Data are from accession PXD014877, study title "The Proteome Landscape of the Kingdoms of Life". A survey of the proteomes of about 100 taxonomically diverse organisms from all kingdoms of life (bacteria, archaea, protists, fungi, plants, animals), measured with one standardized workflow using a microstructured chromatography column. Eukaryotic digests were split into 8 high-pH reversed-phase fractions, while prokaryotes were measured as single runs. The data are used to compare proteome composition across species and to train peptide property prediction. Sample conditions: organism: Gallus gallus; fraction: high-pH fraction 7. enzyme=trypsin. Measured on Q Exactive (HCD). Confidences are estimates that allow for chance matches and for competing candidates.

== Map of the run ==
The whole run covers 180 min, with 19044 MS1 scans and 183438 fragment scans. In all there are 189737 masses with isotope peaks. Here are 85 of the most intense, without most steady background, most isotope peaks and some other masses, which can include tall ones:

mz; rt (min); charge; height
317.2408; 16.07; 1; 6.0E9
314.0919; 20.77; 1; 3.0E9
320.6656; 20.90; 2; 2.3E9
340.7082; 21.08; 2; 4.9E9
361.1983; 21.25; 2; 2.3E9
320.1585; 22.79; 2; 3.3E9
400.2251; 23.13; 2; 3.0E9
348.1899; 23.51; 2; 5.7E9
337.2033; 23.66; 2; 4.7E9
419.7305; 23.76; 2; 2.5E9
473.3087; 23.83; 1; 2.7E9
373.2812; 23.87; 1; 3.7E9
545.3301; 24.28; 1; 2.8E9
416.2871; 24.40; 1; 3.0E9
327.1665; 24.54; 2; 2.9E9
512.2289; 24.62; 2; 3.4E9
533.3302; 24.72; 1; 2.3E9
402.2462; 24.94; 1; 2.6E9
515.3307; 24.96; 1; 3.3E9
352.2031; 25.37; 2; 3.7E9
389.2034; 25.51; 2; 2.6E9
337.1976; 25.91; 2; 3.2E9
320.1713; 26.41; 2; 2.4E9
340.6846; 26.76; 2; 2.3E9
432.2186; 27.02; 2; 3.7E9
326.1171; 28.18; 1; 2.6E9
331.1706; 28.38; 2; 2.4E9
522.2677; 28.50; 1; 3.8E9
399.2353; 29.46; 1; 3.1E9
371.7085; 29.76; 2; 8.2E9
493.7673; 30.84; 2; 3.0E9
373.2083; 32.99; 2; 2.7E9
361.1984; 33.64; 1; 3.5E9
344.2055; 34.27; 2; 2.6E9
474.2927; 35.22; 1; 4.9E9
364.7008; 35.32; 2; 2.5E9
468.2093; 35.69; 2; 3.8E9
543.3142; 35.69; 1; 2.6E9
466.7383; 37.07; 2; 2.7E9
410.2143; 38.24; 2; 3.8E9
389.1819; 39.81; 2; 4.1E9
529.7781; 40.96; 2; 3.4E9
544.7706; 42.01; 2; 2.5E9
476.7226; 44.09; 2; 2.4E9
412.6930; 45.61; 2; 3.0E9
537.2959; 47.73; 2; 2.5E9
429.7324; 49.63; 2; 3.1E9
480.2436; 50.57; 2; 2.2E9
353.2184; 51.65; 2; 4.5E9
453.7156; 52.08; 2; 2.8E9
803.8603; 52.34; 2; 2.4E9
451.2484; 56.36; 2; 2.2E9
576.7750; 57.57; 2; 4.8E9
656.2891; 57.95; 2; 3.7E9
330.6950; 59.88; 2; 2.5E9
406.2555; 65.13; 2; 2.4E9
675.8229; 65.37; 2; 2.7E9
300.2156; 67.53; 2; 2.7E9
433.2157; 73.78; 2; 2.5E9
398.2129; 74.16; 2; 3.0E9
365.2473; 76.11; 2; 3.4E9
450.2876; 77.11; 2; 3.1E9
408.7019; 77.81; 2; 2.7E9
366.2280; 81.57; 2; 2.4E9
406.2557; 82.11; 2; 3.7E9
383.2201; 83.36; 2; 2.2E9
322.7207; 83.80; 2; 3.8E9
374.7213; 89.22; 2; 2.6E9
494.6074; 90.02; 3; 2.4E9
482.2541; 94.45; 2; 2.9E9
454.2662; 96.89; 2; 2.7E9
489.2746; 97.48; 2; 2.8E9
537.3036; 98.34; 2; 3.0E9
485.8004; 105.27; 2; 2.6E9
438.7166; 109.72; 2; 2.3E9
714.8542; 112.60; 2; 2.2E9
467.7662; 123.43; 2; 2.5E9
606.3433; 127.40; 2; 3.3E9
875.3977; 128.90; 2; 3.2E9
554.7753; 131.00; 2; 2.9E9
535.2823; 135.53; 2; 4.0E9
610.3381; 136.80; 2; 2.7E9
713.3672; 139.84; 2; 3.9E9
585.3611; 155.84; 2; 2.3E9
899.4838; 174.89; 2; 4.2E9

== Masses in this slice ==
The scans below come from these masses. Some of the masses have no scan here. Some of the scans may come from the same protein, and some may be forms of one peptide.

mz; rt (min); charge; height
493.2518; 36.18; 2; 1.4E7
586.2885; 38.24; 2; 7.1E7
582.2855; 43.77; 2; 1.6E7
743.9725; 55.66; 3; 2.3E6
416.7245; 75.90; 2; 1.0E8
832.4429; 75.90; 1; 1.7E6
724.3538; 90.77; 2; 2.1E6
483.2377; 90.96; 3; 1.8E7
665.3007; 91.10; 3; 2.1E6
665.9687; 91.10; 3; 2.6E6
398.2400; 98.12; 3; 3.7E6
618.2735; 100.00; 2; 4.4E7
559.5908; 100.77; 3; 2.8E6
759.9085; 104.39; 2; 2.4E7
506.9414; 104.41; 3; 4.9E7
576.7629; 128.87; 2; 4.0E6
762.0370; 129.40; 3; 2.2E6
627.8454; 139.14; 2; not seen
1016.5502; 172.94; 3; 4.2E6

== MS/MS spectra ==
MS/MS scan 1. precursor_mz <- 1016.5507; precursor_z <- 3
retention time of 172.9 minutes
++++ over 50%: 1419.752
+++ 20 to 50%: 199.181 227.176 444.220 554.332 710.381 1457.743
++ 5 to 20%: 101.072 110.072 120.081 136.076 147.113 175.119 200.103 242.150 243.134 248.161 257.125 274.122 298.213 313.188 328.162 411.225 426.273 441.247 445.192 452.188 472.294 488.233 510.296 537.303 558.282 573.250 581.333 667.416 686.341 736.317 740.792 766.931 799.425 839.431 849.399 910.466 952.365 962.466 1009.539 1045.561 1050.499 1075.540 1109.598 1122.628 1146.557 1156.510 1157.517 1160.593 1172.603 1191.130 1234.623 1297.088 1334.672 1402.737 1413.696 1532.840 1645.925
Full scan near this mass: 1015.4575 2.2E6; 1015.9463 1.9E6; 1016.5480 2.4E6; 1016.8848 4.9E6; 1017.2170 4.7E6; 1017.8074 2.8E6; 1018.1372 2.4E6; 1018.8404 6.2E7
Sequences that fit:
  IIAQQIYGASDIELLPEAQEK(cam)VAVYTK (more likely than not)
  IIAQQIYGASDIELLPEAQE(cam)KVAVYTK (less likely)
Same sequence; the site is what is uncertain.
Peak assignments for the first candidate: 147.113 = y1 +K, 248.161 = y2 +T, 411.225 = y3 +Y, 510.296 = y4 +V, 581.333 = y5 +A, 1122.628 = y9, 1419.752 = y12 +PEA, 710.381 = y12^2, 1532.840 = y13 +L, 766.931 = y13^2, 1645.925 = y14 +L, 1109.598 = y20^2, 1191.130 = y21^2 +Y, 227.176 = b2 +II, 298.213 = b3 +A, 426.273 = b4 +Q, 554.332 = b5 +Q, 667.416 = b6 +I, 1045.561 = b10, 1160.593 = b11 +D, 1402.737 = b13 +IE, 537.303 = b5-NH3, 199.181 = a2, 200.103 = AQ internal, 242.150 = QI internal, 243.134 = IE internal, 257.125 = QQ internal, 313.188 = IAQ internal, 328.162 = AQQ internal, 441.247 = IAQQ internal, 445.192 = SDIE internal, 101.072 = immonium Q, 136.076 = immonium Y

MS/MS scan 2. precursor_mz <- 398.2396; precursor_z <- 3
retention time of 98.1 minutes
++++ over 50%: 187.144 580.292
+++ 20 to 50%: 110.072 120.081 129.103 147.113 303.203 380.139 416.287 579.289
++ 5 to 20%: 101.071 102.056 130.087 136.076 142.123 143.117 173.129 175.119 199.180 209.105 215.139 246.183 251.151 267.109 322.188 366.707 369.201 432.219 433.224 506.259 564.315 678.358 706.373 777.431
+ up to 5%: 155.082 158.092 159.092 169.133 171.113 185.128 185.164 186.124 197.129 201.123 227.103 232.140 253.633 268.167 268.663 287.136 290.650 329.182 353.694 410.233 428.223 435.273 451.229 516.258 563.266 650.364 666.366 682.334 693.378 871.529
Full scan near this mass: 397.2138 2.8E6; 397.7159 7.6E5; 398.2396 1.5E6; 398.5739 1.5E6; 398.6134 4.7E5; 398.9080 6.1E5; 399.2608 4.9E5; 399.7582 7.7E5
Sequences that fit:
  LAHLENVIGVK (almost certain)
Peak assignments: 147.113 = y1 +K, 246.183 = y2 +V, 303.203 = y3 +G, 416.287 = y4 +I, 871.529 = y8, 185.128 = b2 +LA, 322.188 = b3 +H, 435.273 = b4 +L, 564.315 = b5 +E, 678.358 = b6 +N, 777.431 = b7 +V, 129.103 = y1-H2O, 130.087 = y1-NH3, 650.364 = a6, 451.229 = AHLE internal, 102.056 = immonium E, 110.072 = immonium H

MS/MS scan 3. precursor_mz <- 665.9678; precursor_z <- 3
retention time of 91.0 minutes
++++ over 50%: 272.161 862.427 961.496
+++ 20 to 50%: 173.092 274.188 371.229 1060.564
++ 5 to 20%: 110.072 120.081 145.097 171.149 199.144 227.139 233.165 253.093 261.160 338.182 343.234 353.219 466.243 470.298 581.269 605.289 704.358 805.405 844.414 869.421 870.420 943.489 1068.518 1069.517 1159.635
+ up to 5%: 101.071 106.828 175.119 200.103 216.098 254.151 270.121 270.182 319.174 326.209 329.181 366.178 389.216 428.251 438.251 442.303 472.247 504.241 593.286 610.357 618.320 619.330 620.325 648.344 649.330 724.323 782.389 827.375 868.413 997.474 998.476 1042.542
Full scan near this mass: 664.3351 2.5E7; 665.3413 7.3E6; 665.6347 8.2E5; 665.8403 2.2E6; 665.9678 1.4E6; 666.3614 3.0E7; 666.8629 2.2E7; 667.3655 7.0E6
Sequences that fit: no reliable match

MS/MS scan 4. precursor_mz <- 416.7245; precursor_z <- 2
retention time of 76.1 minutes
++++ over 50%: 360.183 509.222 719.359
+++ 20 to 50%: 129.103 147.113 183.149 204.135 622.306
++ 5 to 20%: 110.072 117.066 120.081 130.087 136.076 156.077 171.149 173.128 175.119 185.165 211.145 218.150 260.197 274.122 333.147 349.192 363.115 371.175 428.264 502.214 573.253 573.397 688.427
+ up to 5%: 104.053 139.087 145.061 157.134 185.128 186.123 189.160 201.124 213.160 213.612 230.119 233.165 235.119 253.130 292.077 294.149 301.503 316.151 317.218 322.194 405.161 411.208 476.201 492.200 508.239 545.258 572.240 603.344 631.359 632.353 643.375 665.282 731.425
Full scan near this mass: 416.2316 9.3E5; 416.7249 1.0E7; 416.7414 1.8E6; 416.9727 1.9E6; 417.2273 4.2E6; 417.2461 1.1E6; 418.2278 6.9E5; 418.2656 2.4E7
Sequences that fit:
  LPIC(cam)MAK (almost certain)
Peak assignments: 147.113 = y1 +K, 218.150 = y2 +A, 349.192 = y3 +M, 509.222 = y4 +C(cam), 622.306 = y5 +I, 719.359 = y6 +P, 360.183 = y6^2, 211.145 = b2 +LP, 129.103 = y1-H2O, 130.087 = y1-NH3, 201.124 = y2-NH3, 492.200 = y4-NH3, 183.149 = a2, 274.122 = IC(cam) internal, 292.077 = C(cam)M internal, 363.115 = C(cam)MA internal, 371.175 = PIC(cam) internal, 405.161 = IC(cam)M internal, 476.201 = IC(cam)MA internal, 502.214 = PIC(cam)M internal, 573.253 = PIC(cam)MA internal, 104.053 = immonium M

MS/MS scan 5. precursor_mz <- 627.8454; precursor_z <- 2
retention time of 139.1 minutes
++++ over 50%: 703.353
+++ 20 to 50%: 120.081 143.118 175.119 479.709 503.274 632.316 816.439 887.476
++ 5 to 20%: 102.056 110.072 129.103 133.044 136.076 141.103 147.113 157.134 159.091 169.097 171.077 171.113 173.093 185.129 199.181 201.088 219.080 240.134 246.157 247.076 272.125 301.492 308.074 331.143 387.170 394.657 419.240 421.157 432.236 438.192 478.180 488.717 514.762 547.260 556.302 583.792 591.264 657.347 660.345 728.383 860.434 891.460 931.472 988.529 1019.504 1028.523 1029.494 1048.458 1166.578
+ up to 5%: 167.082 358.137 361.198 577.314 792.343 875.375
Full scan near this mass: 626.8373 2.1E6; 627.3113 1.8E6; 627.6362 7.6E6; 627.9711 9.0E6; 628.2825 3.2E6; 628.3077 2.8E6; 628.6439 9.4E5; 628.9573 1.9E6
Sequences that fit:
  LLPAAELGEWR (highly likely)
Peak assignments: 175.119 = y1 +R, 361.198 = y2 +W, 547.260 = y4 +GE, 660.345 = y5 +L, 860.434 = y7 +AE, 931.472 = y8 +A, 1028.523 = y9 +P, 514.762 = y9^2, 199.181 = a2, 102.056 = immonium E, 159.091 = immonium W

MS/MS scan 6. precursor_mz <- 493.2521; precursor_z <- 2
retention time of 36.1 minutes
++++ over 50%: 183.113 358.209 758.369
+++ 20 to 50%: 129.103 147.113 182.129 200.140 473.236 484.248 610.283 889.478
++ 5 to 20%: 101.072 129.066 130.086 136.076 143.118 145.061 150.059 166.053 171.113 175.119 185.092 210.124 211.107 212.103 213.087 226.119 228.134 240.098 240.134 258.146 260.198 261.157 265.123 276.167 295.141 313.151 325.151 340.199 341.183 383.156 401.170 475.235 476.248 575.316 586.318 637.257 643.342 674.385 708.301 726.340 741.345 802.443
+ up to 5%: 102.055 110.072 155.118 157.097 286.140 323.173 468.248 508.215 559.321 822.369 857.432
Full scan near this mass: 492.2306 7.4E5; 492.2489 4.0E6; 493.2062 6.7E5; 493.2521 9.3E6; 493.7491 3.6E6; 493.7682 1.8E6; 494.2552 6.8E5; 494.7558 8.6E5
Sequences that fit: unknown

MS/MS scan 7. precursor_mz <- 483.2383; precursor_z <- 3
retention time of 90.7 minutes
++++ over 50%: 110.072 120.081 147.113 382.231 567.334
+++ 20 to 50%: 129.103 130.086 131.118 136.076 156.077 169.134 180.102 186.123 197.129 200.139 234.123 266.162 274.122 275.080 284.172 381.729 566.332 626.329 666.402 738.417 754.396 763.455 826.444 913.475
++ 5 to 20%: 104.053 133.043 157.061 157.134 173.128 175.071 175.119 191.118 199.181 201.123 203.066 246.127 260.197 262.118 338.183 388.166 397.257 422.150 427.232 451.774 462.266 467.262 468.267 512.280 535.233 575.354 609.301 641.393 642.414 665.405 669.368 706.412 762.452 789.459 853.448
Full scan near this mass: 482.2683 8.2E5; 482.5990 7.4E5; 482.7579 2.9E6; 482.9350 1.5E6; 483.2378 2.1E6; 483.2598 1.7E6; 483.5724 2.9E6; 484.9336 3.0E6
Sequences that fit:
  LC(cam)NFSSLNDLHK (almost certain)
Peak assignments: 147.113 = y1 +K, 284.172 = y2 +H, 397.257 = y3 +L, 512.280 = y4 +D, 626.329 = y5 +N, 826.444 = y7 +SL, 913.475 = y8 +S, 274.122 = b2 +LC(cam), 388.166 = b3 +N, 535.233 = b4 +F, 129.103 = y1-H2O, 130.086 = y1-NH3, 266.162 = y2-H2O, 609.301 = y5-NH3, 246.127 = a2, 422.150 = C(cam)NF internal, 110.072 = immonium H, 120.081 = immonium F, 133.043 = immonium C(cam)

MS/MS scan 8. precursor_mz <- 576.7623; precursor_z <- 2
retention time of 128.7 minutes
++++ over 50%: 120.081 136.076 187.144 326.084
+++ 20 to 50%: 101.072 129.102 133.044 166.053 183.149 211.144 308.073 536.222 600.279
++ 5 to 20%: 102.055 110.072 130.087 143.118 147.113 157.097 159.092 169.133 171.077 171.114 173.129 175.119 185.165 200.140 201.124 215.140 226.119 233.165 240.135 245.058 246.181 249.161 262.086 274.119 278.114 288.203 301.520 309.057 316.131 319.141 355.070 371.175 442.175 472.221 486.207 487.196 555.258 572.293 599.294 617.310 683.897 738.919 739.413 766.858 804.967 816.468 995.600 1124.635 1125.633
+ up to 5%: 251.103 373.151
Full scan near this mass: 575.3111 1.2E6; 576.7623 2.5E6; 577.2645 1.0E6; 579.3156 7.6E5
Sequences that fit:
  QGFGNLPIC(cam)M(ox) (more likely than not)
Peak assignments: 166.053 = y1 +M(ox), 326.084 = y2 +C(cam), 536.222 = y4 +PI, 617.310 = b6, 102.055 = y1-CH4SO, 262.086 = y2-CH4SO, 308.073 = y2-H2O, 472.221 = y4-CH4SO, 316.131 = b3-NH3, 373.151 = b4-NH3, 486.207 = b5-H2O, 487.196 = b5-NH3, 599.294 = b6-H2O, 600.279 = b6-NH3, 101.072 = a1, 319.141 = FGN internal, 371.175 = PIC(cam) internal, 120.081 = immonium F, 133.044 = immonium C(cam)

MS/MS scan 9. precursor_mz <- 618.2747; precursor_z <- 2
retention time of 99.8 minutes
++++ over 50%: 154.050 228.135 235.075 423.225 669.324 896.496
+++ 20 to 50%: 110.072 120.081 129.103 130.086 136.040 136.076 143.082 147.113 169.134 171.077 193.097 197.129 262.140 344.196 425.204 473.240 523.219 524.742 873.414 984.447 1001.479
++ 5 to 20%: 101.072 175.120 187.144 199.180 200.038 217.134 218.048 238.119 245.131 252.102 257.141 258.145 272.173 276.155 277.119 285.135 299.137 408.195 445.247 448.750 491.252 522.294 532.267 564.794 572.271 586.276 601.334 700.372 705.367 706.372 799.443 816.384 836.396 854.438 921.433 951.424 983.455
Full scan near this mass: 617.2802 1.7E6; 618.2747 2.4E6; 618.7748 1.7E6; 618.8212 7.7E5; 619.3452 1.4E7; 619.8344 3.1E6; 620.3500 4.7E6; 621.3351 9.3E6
Sequences that fit:
  SM(ox)QGFPFYDK (almost certain)
Peak assignments: 147.113 = y1 +K, 262.140 = y2 +D, 425.204 = y3 +Y, 572.271 = y4 +F, 669.324 = y5 +P, 873.414 = y7 +GF, 1001.479 = y8 +Q, 235.075 = b2 +SM(ox), 129.103 = y1-H2O, 130.086 = y1-NH3, 983.455 = y8-H2O, 984.447 = y8-NH3, 171.077 = b2-CH4SO, 299.137 = b3-CH4SO, 586.276 = parent-CH4SO^2, 408.195 = PFY internal, 523.219 = PFYD internal, 101.072 = immonium Q, 120.081 = immonium F, 136.076 = immonium Y

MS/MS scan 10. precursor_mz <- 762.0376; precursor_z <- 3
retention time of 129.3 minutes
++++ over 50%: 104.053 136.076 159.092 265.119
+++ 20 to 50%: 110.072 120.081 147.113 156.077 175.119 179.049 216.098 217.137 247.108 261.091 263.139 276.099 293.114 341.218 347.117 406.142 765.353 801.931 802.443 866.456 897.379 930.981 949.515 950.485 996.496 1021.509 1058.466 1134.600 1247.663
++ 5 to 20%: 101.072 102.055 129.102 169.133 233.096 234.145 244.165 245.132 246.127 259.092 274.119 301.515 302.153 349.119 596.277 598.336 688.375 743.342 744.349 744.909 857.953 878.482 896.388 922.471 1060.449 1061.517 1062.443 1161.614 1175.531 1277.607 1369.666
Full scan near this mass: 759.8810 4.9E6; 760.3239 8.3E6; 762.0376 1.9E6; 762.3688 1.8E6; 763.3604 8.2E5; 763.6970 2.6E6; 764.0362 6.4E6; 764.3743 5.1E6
Sequences that fit:
  EYMEENLQLLAK(cam)GC(cam)SNLSK (more likely than not)
Peak assignments: 147.113 = y1 +K, 234.145 = y2 +S, 765.353 = y7, 950.485 = y8 +K(cam), 1021.509 = y9 +A, 1134.600 = y10 +L, 1247.663 = y11 +L, 688.375 = y12^2 +Q, 744.909 = y13^2 +L, 801.931 = y14^2 +N, 866.456 = y15^2 +E, 930.981 = y16^2 +E, 996.496 = y17^2 +M, 293.114 = b2 +EY, 129.102 = y1-H2O, 857.953 = y15-NH3^2, 922.471 = y16-NH3^2, 406.142 = b3-H2O, 102.055 = a1, 265.119 = a2, 233.096 = ME-CO internal, 259.092 = EE internal, 261.091 = ME internal, 101.072 = immonium Q, 104.053 = immonium M, 136.076 = immonium Y

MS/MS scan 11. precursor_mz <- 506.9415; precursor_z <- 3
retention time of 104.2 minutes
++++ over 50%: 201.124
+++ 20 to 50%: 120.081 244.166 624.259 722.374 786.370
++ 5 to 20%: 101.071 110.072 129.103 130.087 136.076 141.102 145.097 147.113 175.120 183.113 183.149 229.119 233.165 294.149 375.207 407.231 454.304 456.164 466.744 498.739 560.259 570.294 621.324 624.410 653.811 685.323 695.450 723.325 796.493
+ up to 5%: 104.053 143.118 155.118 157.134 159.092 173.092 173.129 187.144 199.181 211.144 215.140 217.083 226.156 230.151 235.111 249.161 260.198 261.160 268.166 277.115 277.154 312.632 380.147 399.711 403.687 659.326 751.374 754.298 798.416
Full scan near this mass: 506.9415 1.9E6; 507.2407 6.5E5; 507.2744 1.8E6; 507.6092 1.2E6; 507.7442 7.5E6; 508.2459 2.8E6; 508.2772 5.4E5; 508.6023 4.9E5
Sequences that fit:
  M(ox)HGGGPAVTAGIPLPK (almost certain)
Peak assignments: 147.113 = y1 +K, 244.166 = y2 +P, 454.304 = y4 +PL, 624.410 = y6 +GI, 695.450 = y7 +A, 796.493 = y8 +T, 456.164 = b5, 277.115 = b6^2 +P, 624.259 = b7 +A, 312.632 = b7^2, 723.325 = b8 +V, 129.103 = y1-H2O, 130.087 = y1-NH3, 226.156 = y2-H2O, 560.259 = b7-CH4SO, 659.326 = b8-CH4SO, 403.687 = b9-H2O^2, 268.166 = PAV internal, 104.053 = immonium M, 110.072 = immonium H

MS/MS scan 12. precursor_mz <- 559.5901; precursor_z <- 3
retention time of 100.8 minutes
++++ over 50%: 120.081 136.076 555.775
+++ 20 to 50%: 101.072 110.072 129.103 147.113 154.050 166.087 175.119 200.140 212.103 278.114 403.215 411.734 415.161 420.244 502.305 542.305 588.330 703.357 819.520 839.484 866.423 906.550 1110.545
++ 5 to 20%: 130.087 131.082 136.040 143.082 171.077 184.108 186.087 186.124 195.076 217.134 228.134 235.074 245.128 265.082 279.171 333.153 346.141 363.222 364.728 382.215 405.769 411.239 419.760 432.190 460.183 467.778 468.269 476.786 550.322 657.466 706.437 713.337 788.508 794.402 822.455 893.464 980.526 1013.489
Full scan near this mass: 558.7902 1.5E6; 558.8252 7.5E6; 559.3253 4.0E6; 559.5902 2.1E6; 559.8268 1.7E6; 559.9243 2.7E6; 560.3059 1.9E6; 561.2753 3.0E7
Against scan 9, this peptide measures about 441.21 Da heavier. Recurring here: scan 9's b2. Shifted by that mass: that scan's y1 to 588.330 (y4 here), y2 to 703.357 (y5 here), y3 to 866.423 (y6 here), y4 to 1013.489 (y7 here), y5 to 1110.545 (y8 here).
Sequences that fit:
  SM(ox)QGFPFYDK(cam)PMR (more likely than not)
Peak assignments: 175.119 = y1 +R, 403.215 = y3 +PM, 588.330 = y4 +K(cam), 703.357 = y5 +D, 866.423 = y6 +Y, 1013.489 = y7 +F, 1110.545 = y8 +P, 555.775 = y8^2, 235.074 = b2 +SM(ox), 713.337 = y11-NH3^2, 171.077 = b2-CH4SO, 101.072 = immonium Q, 120.081 = immonium F, 136.076 = immonium Y

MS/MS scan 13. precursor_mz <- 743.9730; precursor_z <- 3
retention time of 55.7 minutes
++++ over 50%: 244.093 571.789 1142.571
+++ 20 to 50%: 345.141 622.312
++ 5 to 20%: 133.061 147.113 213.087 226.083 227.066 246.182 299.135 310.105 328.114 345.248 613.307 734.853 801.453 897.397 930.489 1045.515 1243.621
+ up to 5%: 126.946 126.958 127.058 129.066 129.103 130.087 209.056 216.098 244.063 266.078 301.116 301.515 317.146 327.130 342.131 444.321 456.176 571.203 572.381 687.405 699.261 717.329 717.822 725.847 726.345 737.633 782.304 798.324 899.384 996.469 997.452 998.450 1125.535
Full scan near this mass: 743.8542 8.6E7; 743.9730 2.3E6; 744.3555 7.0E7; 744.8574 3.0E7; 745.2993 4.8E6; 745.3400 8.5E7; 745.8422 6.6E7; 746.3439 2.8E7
Sequences that fit: no confident match
Seems to contain ions of: DQTPDENDQVVVK, charge 2, m/z 743.85; its peaks: 147.113 = y1, 244.093 = b2, 246.182 = y2, 345.141 = b3, 345.248 = y3, 444.321 = y4, 572.381 = y5, 687.405 = y6, 930.489 = y8, 1045.515 = y9, 1142.571 = y10, 1243.621 = y11

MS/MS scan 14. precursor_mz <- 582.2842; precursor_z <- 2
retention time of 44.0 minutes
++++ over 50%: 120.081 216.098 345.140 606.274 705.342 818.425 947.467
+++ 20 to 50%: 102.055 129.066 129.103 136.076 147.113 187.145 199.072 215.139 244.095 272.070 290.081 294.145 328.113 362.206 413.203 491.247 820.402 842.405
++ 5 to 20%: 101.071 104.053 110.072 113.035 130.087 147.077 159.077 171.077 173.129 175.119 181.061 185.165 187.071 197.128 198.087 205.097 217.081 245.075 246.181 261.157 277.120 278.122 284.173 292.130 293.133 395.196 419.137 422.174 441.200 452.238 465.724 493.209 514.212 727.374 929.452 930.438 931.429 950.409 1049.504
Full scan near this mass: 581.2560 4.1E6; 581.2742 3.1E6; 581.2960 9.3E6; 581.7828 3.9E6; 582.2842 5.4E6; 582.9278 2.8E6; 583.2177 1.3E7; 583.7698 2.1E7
Sequences that fit:
  TNELVDETNK via the M+1 peak (almost certain)
Peak assignments: 147.113 = y1 +K, 261.157 = y2 +N, 362.206 = y3 +T, 491.247 = y4 +E, 606.274 = y5 +D, 705.342 = y6 +V, 818.425 = y7 +L, 947.467 = y8 +E, 216.098 = b2 +TN, 345.140 = b3 +E, 129.103 = y1-H2O, 130.087 = y1-NH3, 929.452 = y8-H2O, 930.438 = y8-NH3, 465.724 = y8-NH3^2, 198.087 = b2-H2O, 199.072 = b2-NH3, 328.113 = b3-NH3, 441.200 = b4-NH3, 217.081 = DE-CO internal, 244.095 = NE internal, 245.075 = DE internal, 102.055 = immonium E

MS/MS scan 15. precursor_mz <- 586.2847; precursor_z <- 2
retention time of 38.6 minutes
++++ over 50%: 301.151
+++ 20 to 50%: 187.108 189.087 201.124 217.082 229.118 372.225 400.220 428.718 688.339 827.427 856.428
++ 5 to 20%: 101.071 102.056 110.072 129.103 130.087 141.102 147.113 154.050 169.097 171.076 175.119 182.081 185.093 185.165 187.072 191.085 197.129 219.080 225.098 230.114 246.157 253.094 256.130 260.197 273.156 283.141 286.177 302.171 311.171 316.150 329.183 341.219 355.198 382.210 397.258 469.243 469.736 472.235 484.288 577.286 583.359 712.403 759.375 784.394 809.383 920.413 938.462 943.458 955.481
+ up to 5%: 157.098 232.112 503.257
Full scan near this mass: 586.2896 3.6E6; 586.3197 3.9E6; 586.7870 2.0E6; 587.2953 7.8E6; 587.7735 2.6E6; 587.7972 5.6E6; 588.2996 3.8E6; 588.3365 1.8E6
Sequences that fit:
  SEQDEVSHLK (almost certain)
Peak assignments: 147.113 = y1 +K, 260.197 = y2 +L, 397.258 = y3 +H, 484.288 = y4 +S, 583.359 = y5 +V, 712.403 = y6 +E, 827.427 = y7 +D, 955.481 = y8 +Q, 217.082 = b2 +SE, 129.103 = y1-H2O, 130.087 = y1-NH3, 938.462 = y8-NH3, 469.243 = y8-H2O^2, 469.736 = y8-NH3^2, 189.087 = a2, 577.286 = parent-H2O^2, 316.150 = EVS internal, 101.071 = immonium Q, 102.056 = immonium E, 110.072 = immonium H

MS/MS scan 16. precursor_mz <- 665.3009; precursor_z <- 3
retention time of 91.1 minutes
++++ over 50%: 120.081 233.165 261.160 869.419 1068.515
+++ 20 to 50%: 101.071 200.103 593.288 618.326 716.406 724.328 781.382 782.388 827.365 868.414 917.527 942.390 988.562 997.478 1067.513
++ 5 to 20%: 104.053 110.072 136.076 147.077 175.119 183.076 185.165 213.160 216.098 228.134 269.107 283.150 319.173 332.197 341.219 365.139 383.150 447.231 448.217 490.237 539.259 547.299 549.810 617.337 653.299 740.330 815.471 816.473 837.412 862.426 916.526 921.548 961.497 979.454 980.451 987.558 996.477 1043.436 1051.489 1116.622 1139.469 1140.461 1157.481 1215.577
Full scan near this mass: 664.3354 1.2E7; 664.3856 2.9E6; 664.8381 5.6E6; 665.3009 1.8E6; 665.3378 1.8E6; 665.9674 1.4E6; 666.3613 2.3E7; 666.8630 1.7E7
Sequences that fit:
  HMNPLMINTDSSNYNSR (almost certain)
Peak assignments: 175.119 = y1 +R, 539.259 = y4 +YNS, 653.299 = y5 +N, 740.330 = y6 +S, 827.365 = y7 +S, 942.390 = y8 +D, 1043.436 = y9 +T, 1157.481 = y10 +N, 269.107 = b2 +HM, 383.150 = b3 +N, 593.288 = b5 +PL, 724.328 = b6 +M, 837.412 = b7 +I, 1139.469 = y10-H2O, 1140.461 = y10-NH3, 365.139 = b3-H2O, 104.053 = immonium M, 110.072 = immonium H, 136.076 = immonium Y

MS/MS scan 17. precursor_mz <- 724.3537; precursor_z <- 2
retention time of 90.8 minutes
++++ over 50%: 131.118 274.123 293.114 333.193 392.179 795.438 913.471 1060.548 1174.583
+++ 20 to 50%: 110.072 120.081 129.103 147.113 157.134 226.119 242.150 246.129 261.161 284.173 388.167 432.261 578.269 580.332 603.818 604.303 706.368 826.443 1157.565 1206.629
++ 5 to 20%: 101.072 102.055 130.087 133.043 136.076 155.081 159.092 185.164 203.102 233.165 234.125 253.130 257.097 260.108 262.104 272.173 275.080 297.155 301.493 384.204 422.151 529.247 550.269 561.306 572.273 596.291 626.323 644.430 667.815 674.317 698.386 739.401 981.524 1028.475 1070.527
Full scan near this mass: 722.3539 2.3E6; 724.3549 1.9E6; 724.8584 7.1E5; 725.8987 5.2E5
The same neutral mass as scan 7, at another charge and at about the same time. Recurring here: scan 7's b2, b3, y1, y2, y5, y7 and y8.
Sequences that fit:
  LC(cam)NFSSLNDLHK (almost certain)
Peak assignments: 147.113 = y1 +K, 284.173 = y2 +H, 626.323 = y5 +NDL, 739.401 = y6 +L, 826.443 = y7 +S, 913.471 = y8 +S, 1060.548 = y9 +F, 1174.583 = y10 +N, 667.815 = y11^2 +C(cam), 274.123 = b2 +LC(cam), 388.167 = b3 +N, 129.103 = y1-H2O, 130.087 = y1-NH3, 1157.565 = y10-NH3, 246.129 = a2, 422.151 = C(cam)NF internal, 110.072 = immonium H, 120.081 = immonium F, 133.043 = immonium C(cam)

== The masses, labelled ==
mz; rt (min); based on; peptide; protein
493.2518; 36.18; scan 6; unknown; -
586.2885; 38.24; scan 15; SEQDEVSHLK; EIF2D
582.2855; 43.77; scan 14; TNELVDETNK via the M+1 peak; EIF2D
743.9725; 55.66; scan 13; unknown; -
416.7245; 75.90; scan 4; LPIC(cam)MAK; MTHFD1 (or a close relative)
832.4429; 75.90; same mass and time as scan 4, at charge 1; LPIC(cam)MAK; MTHFD1 (or a close relative)
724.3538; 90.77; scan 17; LC(cam)NFSSLNDLHK; NUDT19
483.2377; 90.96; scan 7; LC(cam)NFSSLNDLHK; NUDT19
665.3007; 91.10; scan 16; HMNPLMINTDSSNYNSR; NUDT19
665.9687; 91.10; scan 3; unknown; -
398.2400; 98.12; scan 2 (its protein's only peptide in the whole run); LAHLENVIGVK; GTDC1 (rests on one peptide)
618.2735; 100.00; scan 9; SM(ox)QGFPFYDK; SNRPA
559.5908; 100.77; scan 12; SM(ox)QGFPFYDK(cam)PMR (uncertain); SNRPA, if the peptide is right
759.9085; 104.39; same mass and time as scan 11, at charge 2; M(ox)HGGGPAVTAGIPLPK; MTHFD1
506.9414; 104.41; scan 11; M(ox)HGGGPAVTAGIPLPK; MTHFD1
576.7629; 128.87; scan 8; QGFGNLPIC(cam)M(ox) (uncertain); MTHFD1 (or a close relative), if the peptide is right
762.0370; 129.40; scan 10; EYMEENLQLLAK(cam)GC(cam)SNLSK (uncertain); MTHFD1, if the peptide is right
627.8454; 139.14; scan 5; LLPAAELGEWR; NUDT19
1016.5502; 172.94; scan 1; IIAQQIYGASDIELLPEAQEK(cam)VAVYTK (uncertain); MTHFD1, if the peptide is right

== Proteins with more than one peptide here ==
- Scans 4 and 11: 2 peptides of C-1-tetrahydrofolate synthase, cytoplasmic (MTHFD1, A0A8V0Z3G2). These scans cover residues 708-723 and 862-868 of its 937 residues. 1 of the peptides could also come from a close relative. Scans 1, 8 and 10 may belong here too.
- Scans 5, 7, 16 and 17: 3 peptides of Acyl-coenzyme A diphosphatase NUDT19 (NUDT19, Q5ZL13). These scans cover residues 151-161, 263-274 and 361-377 of its 378 residues.
- Scans 14 and 15: 2 peptides of Eukaryotic translation initiation factor 2D (EIF2D, A0A8V1A2B9). These scans cover residues 436-445 and 462-471 of its 598 residues.